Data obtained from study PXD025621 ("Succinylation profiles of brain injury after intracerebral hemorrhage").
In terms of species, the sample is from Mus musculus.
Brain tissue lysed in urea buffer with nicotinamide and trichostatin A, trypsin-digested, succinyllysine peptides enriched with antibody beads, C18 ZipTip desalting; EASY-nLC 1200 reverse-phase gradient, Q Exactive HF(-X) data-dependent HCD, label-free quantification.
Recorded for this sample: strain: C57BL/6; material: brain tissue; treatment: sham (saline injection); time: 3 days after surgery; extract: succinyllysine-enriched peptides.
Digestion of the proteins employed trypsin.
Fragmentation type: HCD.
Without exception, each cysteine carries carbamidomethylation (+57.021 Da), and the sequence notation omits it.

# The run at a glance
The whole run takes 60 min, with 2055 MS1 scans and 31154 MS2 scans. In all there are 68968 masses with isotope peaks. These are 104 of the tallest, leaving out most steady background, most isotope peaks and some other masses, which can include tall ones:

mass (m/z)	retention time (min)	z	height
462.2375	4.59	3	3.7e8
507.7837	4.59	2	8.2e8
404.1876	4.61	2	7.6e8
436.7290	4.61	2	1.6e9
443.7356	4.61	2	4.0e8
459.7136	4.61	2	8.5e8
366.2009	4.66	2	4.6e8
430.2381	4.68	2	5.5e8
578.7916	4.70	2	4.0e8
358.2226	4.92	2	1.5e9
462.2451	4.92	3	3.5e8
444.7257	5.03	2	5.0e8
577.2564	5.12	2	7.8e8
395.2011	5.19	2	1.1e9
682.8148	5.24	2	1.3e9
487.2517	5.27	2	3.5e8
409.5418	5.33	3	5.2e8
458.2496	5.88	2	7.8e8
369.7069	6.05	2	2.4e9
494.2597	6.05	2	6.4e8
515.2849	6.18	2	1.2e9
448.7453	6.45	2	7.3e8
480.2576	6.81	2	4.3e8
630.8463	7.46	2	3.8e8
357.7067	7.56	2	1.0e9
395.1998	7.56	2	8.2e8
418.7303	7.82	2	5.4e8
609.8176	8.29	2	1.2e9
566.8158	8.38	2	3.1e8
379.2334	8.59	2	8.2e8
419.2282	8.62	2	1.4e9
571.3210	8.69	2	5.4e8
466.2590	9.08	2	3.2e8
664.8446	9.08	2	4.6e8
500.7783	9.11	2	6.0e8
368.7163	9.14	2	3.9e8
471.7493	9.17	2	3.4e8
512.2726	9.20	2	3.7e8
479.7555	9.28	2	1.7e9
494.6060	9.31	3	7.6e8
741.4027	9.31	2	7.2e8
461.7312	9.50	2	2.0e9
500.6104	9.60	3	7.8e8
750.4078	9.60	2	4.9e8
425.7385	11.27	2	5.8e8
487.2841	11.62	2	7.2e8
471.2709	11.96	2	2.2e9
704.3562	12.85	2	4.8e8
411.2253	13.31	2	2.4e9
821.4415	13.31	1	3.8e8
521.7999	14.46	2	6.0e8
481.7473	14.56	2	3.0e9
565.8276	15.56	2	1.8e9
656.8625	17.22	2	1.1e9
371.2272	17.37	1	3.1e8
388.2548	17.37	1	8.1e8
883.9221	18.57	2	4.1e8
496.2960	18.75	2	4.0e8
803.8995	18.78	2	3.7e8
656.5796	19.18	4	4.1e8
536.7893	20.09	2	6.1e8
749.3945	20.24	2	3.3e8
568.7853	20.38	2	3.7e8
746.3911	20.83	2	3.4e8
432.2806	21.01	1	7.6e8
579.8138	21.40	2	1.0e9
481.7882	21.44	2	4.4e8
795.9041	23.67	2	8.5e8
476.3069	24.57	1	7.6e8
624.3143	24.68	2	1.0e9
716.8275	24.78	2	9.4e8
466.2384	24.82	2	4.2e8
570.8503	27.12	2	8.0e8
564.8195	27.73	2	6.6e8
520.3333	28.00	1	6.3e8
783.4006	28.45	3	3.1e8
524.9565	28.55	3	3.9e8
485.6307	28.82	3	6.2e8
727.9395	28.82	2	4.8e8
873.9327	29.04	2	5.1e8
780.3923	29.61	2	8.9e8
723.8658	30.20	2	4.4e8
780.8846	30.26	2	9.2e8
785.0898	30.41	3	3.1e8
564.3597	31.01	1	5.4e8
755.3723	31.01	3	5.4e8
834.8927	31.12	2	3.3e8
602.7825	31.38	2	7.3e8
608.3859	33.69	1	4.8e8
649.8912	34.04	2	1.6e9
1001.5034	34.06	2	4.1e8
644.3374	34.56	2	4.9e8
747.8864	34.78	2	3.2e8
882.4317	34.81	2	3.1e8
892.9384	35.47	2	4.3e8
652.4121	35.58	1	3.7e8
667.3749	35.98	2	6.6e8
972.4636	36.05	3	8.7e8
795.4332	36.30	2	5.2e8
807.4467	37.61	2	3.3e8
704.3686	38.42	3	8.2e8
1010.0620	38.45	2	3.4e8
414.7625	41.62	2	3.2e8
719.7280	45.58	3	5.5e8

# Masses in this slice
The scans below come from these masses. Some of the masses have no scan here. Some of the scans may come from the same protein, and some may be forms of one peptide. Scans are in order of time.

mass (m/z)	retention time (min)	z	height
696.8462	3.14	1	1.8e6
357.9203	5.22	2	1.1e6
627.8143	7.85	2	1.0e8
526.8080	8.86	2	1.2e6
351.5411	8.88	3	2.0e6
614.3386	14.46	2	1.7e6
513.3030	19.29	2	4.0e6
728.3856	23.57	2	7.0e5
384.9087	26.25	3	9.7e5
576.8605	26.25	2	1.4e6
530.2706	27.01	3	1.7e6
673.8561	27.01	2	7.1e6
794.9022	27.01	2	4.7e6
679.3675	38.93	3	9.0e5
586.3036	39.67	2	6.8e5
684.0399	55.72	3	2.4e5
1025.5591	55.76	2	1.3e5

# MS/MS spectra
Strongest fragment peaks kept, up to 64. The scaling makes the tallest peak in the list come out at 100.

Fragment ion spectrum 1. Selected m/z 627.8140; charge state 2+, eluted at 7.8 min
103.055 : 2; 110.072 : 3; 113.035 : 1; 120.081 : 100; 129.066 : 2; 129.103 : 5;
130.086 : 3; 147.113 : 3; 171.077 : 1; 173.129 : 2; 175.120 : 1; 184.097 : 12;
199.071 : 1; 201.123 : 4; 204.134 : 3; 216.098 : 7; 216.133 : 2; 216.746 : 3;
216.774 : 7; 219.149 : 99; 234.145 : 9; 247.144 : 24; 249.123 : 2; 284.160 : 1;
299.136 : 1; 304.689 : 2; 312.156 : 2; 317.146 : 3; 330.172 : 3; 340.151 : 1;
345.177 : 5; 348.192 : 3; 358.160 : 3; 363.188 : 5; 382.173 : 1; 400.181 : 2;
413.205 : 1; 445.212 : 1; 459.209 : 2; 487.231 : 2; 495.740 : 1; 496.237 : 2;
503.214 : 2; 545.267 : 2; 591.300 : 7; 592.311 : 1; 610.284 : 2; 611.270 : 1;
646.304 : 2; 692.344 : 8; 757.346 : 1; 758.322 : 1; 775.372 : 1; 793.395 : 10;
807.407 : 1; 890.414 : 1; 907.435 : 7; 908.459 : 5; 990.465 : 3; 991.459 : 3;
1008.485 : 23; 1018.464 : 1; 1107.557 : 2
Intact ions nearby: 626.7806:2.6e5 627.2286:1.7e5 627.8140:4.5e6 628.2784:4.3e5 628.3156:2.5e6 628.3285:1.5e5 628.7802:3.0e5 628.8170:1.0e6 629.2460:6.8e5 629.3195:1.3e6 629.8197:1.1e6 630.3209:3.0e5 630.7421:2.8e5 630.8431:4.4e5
Assignments: 147.11 (y1+), 234.15 (y2+), 363.19 (y3+), 591.30 (y4+), 692.34 (y5+), 793.40 (y6+), 907.44 (y7+), 1008.49 (y8+), 1107.56 (y9+), 247.14 (b2+), 348.19 (b3+), 129.10 (y1-H2O+), 130.09 (y1-NH3+), 216.13 (y2-H2O+), 345.18 (y3-H2O+), 890.41 (y7-NH3+), 990.47 (y8-H2O+), 991.46 (y8-NH3+), 495.74 (y8-H2O++), 496.24 (y8-NH3++), 445.21 (b4-NH3+), 545.27 (b5-H2O+), 219.15 (a2+), 173.13 (int VT-CO), 201.12 (int VT), 216.10 (int TN), 299.14 (int TNT-H2O), 317.15 (int TNT), 340.15 (int K[Succinyl]E-H2O), 358.16 (int K[Succinyl]E), 459.21 (int TK[Succinyl]E), 120.08 (Imm-F)
ID: FVTNTTK[Succinyl]ESK
Probability: 99%
Other contenders: none found
Source protein: Haloacid dehalogenase-like hydrolase domain-containing protein 2 (Hdhd2, Q3UGR5)

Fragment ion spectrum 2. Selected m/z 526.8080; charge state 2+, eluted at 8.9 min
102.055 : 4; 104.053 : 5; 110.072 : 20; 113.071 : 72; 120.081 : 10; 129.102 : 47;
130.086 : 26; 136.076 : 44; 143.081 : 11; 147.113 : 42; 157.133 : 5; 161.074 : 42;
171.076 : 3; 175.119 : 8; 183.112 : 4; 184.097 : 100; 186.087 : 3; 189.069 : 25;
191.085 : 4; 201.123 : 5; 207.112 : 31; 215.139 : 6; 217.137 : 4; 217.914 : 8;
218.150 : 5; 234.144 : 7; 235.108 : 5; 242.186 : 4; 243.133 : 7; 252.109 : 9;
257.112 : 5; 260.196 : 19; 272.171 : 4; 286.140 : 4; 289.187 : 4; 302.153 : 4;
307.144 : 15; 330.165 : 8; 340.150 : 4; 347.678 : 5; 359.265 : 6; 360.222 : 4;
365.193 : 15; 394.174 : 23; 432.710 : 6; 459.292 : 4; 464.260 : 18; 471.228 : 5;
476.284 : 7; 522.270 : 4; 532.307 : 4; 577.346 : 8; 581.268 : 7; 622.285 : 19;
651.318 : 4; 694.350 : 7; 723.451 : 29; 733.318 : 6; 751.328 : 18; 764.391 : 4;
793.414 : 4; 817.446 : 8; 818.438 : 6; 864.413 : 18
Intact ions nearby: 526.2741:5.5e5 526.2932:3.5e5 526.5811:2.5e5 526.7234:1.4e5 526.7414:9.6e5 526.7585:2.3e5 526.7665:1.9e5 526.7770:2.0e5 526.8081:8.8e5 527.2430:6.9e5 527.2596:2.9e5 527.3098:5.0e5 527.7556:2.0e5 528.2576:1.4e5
Assignments: 147.11 (y1+), 260.20 (y2+), 359.27 (y3+), 723.45 (y7+), 476.28 (y8++), 330.17 (b2+), 581.27 (b5+), 694.35 (b6+), 347.68 (b6++), 793.41 (b7+), 129.10 (y1-H2O+), 130.09 (y1-NH3+), 242.19 (y2-H2O+), 252.11 (int GGH), 365.19 (int GGHL), 110.07 (Imm-H)
ID: TK[Succinyl]GGHLVLK
Probability: 99%
Other contenders: none found
Source protein: Transmembrane protein 143 (Tmem143, Q8VD26)

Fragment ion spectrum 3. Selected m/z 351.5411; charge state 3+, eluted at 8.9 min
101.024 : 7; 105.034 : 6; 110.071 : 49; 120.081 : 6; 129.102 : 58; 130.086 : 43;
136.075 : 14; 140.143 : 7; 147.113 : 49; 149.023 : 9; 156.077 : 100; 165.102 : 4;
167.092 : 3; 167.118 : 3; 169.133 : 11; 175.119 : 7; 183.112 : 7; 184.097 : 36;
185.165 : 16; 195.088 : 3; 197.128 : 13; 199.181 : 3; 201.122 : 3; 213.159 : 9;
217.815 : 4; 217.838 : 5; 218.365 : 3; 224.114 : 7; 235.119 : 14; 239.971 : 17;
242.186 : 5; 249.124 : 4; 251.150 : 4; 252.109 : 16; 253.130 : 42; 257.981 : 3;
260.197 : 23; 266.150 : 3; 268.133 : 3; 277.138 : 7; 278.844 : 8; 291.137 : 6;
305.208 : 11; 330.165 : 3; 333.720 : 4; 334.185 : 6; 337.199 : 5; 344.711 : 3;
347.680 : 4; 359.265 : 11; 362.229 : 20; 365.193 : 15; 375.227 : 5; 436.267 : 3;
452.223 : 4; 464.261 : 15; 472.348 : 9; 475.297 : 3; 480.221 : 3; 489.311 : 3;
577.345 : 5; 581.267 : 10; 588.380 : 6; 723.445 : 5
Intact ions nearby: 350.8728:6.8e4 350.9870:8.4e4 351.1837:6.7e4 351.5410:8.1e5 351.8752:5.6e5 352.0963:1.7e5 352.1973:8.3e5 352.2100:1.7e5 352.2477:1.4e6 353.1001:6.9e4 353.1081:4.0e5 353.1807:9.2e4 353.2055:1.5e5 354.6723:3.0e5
The same neutral mass as scan 2, at another charge and at about the same time. Shared peaks include scan 2's b2+, b5+, b6++, y1+, y2+, y3+ and y7+.
Assignments: 147.11 (y1+), 260.20 (y2+), 359.27 (y3+), 472.35 (y4+), 305.21 (y5++), 333.72 (y6++), 723.45 (y7+), 362.23 (y7++), 330.17 (b2+), 581.27 (b5+), 291.14 (b5++), 347.68 (b6++), 129.10 (y1-H2O+), 130.09 (y1-NH3+), 242.19 (y2-H2O+), 252.11 (int GGH), 365.19 (int GGHL), 480.22 (int K[Succinyl]GGH), 110.07 (Imm-H)
ID: TK[Succinyl]GGHLVLK
Probability: 99%
Other contenders: none found
Source protein: Transmembrane protein 143 (Tmem143, Q8VD26)

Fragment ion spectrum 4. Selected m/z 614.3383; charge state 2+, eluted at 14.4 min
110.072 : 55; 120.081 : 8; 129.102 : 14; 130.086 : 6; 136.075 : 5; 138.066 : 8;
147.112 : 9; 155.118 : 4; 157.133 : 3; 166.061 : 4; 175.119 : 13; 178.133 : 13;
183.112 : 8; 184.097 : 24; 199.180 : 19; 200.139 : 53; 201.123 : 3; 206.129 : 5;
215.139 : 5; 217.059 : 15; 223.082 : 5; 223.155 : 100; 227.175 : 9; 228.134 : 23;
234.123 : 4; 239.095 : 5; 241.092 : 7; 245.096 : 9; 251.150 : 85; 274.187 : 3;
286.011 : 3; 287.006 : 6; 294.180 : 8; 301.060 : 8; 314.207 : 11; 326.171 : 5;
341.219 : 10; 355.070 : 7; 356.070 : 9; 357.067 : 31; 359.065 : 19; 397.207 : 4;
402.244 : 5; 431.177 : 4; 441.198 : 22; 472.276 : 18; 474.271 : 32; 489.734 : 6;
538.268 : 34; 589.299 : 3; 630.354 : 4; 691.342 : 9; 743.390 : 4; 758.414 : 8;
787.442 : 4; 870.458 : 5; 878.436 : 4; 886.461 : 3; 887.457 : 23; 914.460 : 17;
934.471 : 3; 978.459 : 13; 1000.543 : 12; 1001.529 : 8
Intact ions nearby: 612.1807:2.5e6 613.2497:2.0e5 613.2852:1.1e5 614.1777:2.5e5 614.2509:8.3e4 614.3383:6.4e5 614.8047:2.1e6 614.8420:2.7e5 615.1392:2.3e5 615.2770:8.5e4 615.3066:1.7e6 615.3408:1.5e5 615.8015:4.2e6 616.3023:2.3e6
Assignments: 175.12 (y1+), 274.19 (y2+), 402.24 (y3+), 630.35 (y4+), 758.41 (y5+), 887.46 (y6+), 1000.54 (y7+), 228.13 (b2+), 341.22 (b3+), 200.14 (a2+)
ID: NLIEQK[Succinyl]QVR
Probability: 75%
Other contenders: none found
Source protein: Haloacid dehalogenase-like hydrolase domain-containing protein 2 (Hdhd2, Q3UGR5), if the peptide is right

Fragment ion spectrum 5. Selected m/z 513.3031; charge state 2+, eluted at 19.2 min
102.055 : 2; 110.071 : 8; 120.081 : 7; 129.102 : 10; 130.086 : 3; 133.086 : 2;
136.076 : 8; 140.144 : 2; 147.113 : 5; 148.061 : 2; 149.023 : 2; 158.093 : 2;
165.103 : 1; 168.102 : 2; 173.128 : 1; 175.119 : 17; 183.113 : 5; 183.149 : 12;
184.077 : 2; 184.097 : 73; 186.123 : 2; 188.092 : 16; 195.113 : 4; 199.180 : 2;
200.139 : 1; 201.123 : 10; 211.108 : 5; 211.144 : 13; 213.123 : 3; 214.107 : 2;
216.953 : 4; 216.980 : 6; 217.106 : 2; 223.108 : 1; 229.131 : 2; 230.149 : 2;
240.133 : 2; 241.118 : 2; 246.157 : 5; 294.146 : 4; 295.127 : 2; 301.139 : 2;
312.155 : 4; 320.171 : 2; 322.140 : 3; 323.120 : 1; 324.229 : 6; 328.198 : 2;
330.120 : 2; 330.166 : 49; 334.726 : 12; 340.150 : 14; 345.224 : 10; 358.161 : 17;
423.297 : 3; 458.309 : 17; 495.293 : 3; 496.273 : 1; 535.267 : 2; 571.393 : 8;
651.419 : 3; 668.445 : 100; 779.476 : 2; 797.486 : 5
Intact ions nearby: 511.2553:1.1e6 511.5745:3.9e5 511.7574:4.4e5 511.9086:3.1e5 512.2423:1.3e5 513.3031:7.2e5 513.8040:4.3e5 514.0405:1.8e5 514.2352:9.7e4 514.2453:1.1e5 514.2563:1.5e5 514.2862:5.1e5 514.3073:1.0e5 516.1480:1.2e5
Assignments: 175.12 (y1+), 246.16 (y2+), 345.22 (y3+), 458.31 (y4+), 571.39 (y5+), 668.45 (y6+), 334.73 (y6++), 797.49 (y7+), 358.16 (b2+), 158.09 (y1-NH3+), 229.13 (y2-NH3+), 328.20 (y3-NH3+), 651.42 (y6-NH3+), 779.48 (y7-H2O+), 340.15 (b2-H2O+), 201.12 (a1+), 330.17 (a2+), 183.15 (int PL-CO), 211.14 (int PL), 324.23 (int PLI), 423.30 (int PLIV), 102.06 (Imm-E)
ID: K[Succinyl]EPLIVAR
Probability: 99%
Other contenders: none found
Source protein: Probable cysteine--tRNA ligase, mitochondrial (Cars2, Q8BYM8)

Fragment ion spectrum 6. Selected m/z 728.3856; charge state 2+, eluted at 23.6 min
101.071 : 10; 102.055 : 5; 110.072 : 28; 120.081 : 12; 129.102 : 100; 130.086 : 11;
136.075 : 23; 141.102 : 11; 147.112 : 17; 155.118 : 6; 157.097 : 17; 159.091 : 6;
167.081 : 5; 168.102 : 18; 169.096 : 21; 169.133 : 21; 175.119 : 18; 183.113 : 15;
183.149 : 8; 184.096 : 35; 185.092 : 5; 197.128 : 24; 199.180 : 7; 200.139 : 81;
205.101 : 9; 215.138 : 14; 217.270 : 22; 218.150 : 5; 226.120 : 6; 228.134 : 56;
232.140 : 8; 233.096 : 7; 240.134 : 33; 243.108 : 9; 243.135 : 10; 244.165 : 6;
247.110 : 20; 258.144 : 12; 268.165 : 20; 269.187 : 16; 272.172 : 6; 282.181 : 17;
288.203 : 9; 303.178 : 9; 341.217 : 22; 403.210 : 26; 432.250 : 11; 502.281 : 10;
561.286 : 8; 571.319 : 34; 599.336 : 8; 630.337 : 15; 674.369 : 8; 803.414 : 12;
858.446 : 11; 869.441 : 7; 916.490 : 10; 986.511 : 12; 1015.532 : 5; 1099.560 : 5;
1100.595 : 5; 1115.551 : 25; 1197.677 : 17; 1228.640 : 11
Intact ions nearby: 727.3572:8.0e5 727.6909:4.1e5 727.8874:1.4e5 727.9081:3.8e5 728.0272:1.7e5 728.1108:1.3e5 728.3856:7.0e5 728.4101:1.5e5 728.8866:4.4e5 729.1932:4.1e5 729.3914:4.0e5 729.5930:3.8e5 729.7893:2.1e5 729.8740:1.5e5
Assignments: 247.11 (y2+), 403.21 (y3+), 502.28 (y4+), 630.34 (y5+), 858.45 (y6+), 986.51 (y7+), 1115.55 (y8+), 1228.64 (y9+), 228.13 (b2+), 341.22 (b3+), 200.14 (a2+), 101.07 (Imm-Q), 102.06 (Imm-E)
ID: NLIEQK[Succinyl]QVRPM
Probability: 90%
Other contenders: none found
Source protein: Haloacid dehalogenase-like hydrolase domain-containing protein 2 (Hdhd2, Q3UGR5)

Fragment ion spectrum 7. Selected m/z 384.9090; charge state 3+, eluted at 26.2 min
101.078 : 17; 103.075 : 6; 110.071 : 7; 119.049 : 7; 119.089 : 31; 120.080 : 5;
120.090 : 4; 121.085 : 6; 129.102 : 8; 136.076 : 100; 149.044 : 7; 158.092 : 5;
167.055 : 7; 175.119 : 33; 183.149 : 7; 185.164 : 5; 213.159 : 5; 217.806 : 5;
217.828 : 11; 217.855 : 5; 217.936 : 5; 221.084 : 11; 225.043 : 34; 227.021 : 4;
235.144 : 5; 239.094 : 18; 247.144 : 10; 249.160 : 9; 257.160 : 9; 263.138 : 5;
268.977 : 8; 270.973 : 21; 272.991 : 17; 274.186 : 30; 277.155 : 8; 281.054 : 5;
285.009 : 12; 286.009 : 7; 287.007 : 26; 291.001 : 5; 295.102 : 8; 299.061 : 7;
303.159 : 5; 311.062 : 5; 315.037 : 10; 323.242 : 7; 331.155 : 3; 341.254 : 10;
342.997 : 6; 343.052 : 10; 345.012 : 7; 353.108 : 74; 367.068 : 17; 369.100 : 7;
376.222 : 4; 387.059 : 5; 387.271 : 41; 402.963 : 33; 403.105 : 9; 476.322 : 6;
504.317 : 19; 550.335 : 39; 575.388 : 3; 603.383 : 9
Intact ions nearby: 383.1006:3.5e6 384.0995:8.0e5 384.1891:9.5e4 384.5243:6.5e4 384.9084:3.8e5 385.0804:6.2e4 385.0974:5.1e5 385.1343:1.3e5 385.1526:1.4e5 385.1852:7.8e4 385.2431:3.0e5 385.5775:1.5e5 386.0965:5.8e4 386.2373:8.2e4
Assignments: 175.12 (y1+), 274.19 (y2+), 387.27 (y3+), 550.34 (y4+), 341.25 (b3+), 504.32 (b4+), 603.38 (b5+), 158.09 (y1-NH3+), 257.16 (y2-NH3+), 323.24 (b3-H2O+), 476.32 (a4+), 575.39 (a5+), 376.22 (int LVY), 136.08 (Imm-Y)
ID: KLVYVYLVR
Probability: 99%
Other contenders: none found
Source protein: AP-3 complex subunit beta-1 (Ap3b1, Q9Z1T1) (or a close relative)

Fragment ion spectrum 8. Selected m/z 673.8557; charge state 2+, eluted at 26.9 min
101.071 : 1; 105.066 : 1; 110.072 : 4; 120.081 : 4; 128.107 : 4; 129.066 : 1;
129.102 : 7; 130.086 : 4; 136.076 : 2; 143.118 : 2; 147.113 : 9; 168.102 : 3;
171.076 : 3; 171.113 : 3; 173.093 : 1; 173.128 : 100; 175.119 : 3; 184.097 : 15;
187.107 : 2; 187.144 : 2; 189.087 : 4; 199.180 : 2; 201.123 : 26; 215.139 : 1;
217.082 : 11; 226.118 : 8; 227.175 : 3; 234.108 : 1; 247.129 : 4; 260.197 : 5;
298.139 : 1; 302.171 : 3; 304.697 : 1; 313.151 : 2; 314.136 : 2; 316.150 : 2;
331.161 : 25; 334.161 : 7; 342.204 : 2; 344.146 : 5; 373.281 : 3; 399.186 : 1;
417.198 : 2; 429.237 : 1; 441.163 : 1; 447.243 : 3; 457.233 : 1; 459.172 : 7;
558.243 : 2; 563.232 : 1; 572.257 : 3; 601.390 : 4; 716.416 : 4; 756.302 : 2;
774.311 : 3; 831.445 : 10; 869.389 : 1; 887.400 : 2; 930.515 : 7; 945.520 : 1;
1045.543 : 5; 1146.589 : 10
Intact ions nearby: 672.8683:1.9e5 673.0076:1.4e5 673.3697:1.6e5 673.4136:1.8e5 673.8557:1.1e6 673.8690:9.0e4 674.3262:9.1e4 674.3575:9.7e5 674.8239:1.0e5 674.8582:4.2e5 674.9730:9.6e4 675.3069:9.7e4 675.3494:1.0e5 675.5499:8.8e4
Assignments: 147.11 (y1+), 260.20 (y2+), 373.28 (y3+), 601.39 (y4+), 716.42 (y5+), 831.45 (y6+), 930.52 (y7+), 1045.54 (y8+), 1146.59 (y9+), 201.12 (b2+), 302.17 (b3+), 417.20 (b4+), 129.10 (y1-H2O+), 130.09 (y1-NH3+), 399.19 (b4-H2O+), 173.13 (a2+), 187.14 (int IT-CO), 189.09 (int TD-CO), 199.18 (int II-CO), 215.14 (int IT), 217.08 (int TD), 227.18 (int II), 298.14 (int TDV-H2O), 316.15 (int TDV), 342.20 (int K[Succinyl]I), 344.15 (int DK[Succinyl]), 429.24 (int ITDV), 457.23 (int DK[Succinyl]I), 459.17 (int DDK[Succinyl]), 558.24 (int VDDK[Succinyl]), 572.26 (int DDK[Succinyl]I)
ID: SITDVDDK[Succinyl]IIK
Probability: 90%
Other contenders: none found
Source protein: Probable cysteine--tRNA ligase, mitochondrial (Cars2, Q8BYM8)

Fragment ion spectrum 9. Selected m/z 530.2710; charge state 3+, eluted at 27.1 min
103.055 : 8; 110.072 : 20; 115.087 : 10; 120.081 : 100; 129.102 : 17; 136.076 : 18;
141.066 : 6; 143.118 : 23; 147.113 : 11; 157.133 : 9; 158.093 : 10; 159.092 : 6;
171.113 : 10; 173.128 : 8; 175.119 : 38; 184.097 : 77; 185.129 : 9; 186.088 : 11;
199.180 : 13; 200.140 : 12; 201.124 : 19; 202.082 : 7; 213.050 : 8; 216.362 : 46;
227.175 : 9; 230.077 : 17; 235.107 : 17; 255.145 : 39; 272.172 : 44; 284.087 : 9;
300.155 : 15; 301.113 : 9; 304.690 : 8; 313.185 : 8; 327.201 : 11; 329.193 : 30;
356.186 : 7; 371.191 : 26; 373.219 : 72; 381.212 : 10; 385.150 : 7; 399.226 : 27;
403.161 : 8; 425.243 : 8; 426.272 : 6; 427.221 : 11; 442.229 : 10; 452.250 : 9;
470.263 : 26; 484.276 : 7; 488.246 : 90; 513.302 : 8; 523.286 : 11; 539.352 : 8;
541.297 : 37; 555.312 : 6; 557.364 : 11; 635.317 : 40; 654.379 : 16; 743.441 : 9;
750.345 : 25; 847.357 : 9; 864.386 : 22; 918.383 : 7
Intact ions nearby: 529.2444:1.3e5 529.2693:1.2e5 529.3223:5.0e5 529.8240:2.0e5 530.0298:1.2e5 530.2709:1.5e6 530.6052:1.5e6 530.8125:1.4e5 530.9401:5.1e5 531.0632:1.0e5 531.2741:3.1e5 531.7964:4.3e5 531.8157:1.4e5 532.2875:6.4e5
Assignments: 175.12 (y1+), 272.17 (y2+), 373.22 (y3+), 488.25 (y4+), 635.32 (y5+), 750.35 (y6+), 864.39 (y7+), 171.11 (b2+), 399.23 (b3+), 470.26 (b4+), 541.30 (b5+), 654.38 (b6+), 158.09 (y1-NH3+), 255.15 (y2-NH3+), 847.36 (y7-NH3+), 381.21 (b3-H2O+), 452.25 (b4-H2O+), 523.29 (b5-H2O+), 143.12 (a2+), 513.30 (a5+), 157.13 (int AL-CO), 185.13 (int AL), 186.09 (int AN), 202.08 (int ND-CO), 230.08 (int ND), 300.16 (int K[Succinyl]A), 301.11 (int AND), 327.20 (int AALA), 371.19 (int K[Succinyl]AA), 484.28 (int K[Succinyl]AAL), 120.08 (Imm-F)
ID: AVK[Succinyl]AALANDFDTPR
Probability: 99%
Other contenders: none found
Source protein: Probable cysteine--tRNA ligase, mitochondrial (Cars2, Q8BYM8)

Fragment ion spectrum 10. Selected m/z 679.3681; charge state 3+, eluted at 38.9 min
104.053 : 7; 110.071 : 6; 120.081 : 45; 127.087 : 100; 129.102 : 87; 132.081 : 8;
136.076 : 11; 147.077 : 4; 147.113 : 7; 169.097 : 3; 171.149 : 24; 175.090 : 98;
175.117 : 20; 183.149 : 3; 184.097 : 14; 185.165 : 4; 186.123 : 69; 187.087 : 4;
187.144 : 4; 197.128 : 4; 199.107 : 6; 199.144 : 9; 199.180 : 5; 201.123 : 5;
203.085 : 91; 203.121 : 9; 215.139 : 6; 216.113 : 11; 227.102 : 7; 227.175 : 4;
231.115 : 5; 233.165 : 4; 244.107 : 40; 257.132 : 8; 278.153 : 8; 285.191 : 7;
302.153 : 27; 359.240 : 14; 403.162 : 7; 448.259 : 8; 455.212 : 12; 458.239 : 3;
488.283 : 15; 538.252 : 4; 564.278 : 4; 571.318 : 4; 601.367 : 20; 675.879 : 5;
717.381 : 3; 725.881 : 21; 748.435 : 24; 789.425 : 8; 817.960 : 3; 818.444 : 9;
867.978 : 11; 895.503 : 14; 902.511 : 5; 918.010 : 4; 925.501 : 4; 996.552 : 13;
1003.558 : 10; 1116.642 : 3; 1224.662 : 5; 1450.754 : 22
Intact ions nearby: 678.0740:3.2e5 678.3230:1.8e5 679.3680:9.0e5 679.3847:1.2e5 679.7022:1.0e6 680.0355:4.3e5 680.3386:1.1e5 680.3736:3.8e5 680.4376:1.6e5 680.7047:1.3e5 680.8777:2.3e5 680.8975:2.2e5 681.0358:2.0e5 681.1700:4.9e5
Assignments: 175.12 (y1+), 359.24 (y3+), 488.28 (y4+), 601.37 (y5+), 748.44 (y6+), 895.50 (y7+), 448.26 (y7++), 996.55 (y8+), 1224.66 (y9+), 1450.75 (y11+), 725.88 (y11++), 818.44 (y13++), 867.98 (y14++), 203.09 (b2+), 302.15 (b3+), 458.24 (b5+), 175.09 (a2+), 171.15 (int VV-CO), 186.12 (int GK), 199.11 (int PE-CO), 199.14 (int VV), 203.12 (int MV-CO), 227.10 (int PE), 231.12 (int MV), 285.19 (int VGK), 455.21 (int PEK[Succinyl]), 104.05 (Imm-M), 120.08 (Imm-F)
ID: AMVVGKPEK[Succinyl]TFFLEALR
Probability: 99%
Other contenders: none found
Source protein: Haloacid dehalogenase-like hydrolase domain-containing protein 2 (Hdhd2, Q3UGR5)

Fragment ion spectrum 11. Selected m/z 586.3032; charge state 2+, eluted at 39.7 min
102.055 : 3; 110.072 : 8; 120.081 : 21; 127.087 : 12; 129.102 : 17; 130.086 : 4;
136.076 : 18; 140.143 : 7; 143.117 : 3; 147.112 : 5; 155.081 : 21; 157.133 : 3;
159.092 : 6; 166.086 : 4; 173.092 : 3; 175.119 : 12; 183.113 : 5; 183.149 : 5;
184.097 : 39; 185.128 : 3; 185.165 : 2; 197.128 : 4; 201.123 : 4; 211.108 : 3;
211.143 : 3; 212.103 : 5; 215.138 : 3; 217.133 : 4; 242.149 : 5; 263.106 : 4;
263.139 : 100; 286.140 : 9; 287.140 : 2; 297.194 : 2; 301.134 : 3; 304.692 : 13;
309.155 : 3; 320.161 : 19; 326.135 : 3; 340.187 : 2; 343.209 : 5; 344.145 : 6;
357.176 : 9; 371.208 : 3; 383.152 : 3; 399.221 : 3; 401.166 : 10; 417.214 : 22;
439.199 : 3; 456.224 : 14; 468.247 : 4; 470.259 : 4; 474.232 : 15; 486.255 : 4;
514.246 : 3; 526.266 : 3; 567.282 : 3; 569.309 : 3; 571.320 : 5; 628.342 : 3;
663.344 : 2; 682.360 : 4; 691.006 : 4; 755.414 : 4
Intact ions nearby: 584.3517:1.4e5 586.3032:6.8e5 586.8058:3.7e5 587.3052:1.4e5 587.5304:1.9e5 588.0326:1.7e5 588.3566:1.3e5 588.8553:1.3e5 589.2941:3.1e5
Assignments: 166.09 (y1+), 263.14 (y2+), 320.16 (y3+), 417.21 (y4+), 474.23 (y5+), 344.15 (b2+), 401.17 (b3+), 514.25 (b4+), 326.14 (b2-H2O+), 383.15 (b3-H2O+), 567.28 (b5-H2O+), 201.12 (a1+), 486.26 (a4+), 212.10 (int GPG), 242.15 (int GLA), 286.14 (int DGL), 309.16 (int GPGP), 357.18 (int DGLA), 120.08 (Imm-F)
ID: K[Succinyl]DGLALGPGPF
Probability: 90%
Other contenders: none found
Source protein: Haloacid dehalogenase-like hydrolase domain-containing protein 2 (Hdhd2, Q3UGR5)

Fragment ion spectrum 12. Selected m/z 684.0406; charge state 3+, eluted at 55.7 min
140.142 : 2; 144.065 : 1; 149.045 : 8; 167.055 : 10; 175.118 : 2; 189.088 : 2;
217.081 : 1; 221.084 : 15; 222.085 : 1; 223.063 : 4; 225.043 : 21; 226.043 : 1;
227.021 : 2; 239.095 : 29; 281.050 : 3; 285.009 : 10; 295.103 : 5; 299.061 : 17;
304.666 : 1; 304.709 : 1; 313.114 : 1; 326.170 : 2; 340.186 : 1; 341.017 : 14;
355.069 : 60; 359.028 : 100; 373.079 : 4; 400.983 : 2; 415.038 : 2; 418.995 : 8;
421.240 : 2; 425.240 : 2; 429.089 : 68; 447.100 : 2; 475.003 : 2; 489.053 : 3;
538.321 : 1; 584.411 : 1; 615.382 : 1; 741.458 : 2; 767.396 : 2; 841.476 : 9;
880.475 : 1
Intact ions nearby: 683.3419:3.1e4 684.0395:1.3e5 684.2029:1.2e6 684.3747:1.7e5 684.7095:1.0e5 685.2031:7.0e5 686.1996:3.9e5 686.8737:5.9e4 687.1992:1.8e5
Assignments: 175.12 (y1+), 615.38 (y4+), 841.48 (y6+), 421.24 (y6++), 217.08 (b2+), 189.09 (a2+)
ID: DTPLEGLEQLLPELK[Succinyl]VR
Probability: 90%
Other contenders: none found
Source protein: Transmembrane protein 143 (Tmem143, Q8VD26)

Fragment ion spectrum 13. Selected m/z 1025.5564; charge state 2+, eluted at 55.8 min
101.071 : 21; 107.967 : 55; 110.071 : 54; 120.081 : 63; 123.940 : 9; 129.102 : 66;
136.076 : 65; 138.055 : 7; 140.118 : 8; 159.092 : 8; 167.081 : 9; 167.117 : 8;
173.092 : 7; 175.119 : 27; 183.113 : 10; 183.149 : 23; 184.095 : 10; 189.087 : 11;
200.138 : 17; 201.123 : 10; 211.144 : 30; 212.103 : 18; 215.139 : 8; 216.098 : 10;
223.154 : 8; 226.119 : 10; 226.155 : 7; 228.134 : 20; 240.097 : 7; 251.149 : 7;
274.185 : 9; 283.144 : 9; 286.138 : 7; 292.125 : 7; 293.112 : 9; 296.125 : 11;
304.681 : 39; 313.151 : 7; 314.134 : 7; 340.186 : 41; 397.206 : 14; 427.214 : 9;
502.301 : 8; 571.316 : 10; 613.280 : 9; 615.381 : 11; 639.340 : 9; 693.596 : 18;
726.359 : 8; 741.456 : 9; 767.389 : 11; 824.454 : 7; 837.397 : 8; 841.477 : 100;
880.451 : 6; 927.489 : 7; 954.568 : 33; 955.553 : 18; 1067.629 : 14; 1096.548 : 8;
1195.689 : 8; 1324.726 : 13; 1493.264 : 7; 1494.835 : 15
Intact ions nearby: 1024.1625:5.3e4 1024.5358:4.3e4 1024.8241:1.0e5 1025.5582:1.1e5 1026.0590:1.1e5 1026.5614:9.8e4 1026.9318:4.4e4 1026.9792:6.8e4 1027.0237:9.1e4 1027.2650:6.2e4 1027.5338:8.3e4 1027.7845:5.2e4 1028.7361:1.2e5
The same neutral mass as scan 12, at another charge and at about the same time. Recurring here: scan 12's y1+, y4+ and y6+.
Assignments: 175.12 (y1+), 274.19 (y2+), 502.30 (y3+), 615.38 (y4+), 841.48 (y6+), 954.57 (y7+), 1067.63 (y8+), 1195.69 (y9+), 1324.73 (y10+), 1494.84 (y12+), 314.13 (b3+), 427.21 (b4+), 613.28 (b6+), 726.36 (b7+), 1096.55 (b10+), 824.45 (y6-NH3+), 296.13 (b3-H2O+), 837.40 (b8-H2O+), 880.45 (b15-NH3++), 189.09 (a2+), 286.14 (a3+), 340.19 (int PLE), 397.21 (int PLEG), 101.07 (Imm-Q)
ID: DTPLEGLEQLLPELK[Succinyl]VR
Probability: 99%
Other contenders: none found
Source protein: Transmembrane protein 143 (Tmem143, Q8VD26)

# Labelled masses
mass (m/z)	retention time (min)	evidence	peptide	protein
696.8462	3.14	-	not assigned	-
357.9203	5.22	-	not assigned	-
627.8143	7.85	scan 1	FVTNTTK[Succinyl]ESK	Hdhd2
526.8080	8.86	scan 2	TK[Succinyl]GGHLVLK	Tmem143
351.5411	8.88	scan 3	TK[Succinyl]GGHLVLK	Tmem143
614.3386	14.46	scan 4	NLIEQK[Succinyl]QVR (uncertain)	Hdhd2, if the peptide is right
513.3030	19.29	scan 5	K[Succinyl]EPLIVAR	Cars2
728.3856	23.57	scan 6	NLIEQK[Succinyl]QVRPM	Hdhd2
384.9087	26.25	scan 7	KLVYVYLVR	Ap3b1 (or a close relative)
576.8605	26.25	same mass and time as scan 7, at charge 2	KLVYVYLVR	Ap3b1 (or a close relative)
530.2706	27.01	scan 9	AVK[Succinyl]AALANDFDTPR	Cars2
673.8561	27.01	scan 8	SITDVDDK[Succinyl]IIK	Cars2
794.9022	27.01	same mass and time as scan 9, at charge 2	AVK[Succinyl]AALANDFDTPR	Cars2
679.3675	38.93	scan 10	AMVVGKPEK[Succinyl]TFFLEALR	Hdhd2
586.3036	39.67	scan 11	K[Succinyl]DGLALGPGPF	Hdhd2
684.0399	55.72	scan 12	DTPLEGLEQLLPELK[Succinyl]VR	Tmem143
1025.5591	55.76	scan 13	DTPLEGLEQLLPELK[Succinyl]VR	Tmem143

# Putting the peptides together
- Scans 1, 6, 10 and 11: 4 peptides of Haloacid dehalogenase-like hydrolase domain-containing protein 2 (Hdhd2, Q3UGR5). These scans cover residues 44-53, 81-91, 152-162 and 174-190 of its 259 residues. Scan 4 may belong here too.
- Scans 2, 3, 12 and 13: 2 peptides of Transmembrane protein 143 (Tmem143, Q8VD26). These scans cover residues 241-249 and 253-269 of its 458 residues.
- Scans 5, 8 and 9: 3 peptides of Probable cysteine--tRNA ligase, mitochondrial (Cars2, Q8BYM8). These scans cover residues 47-54, 102-112 and 390-403 of its 551 residues.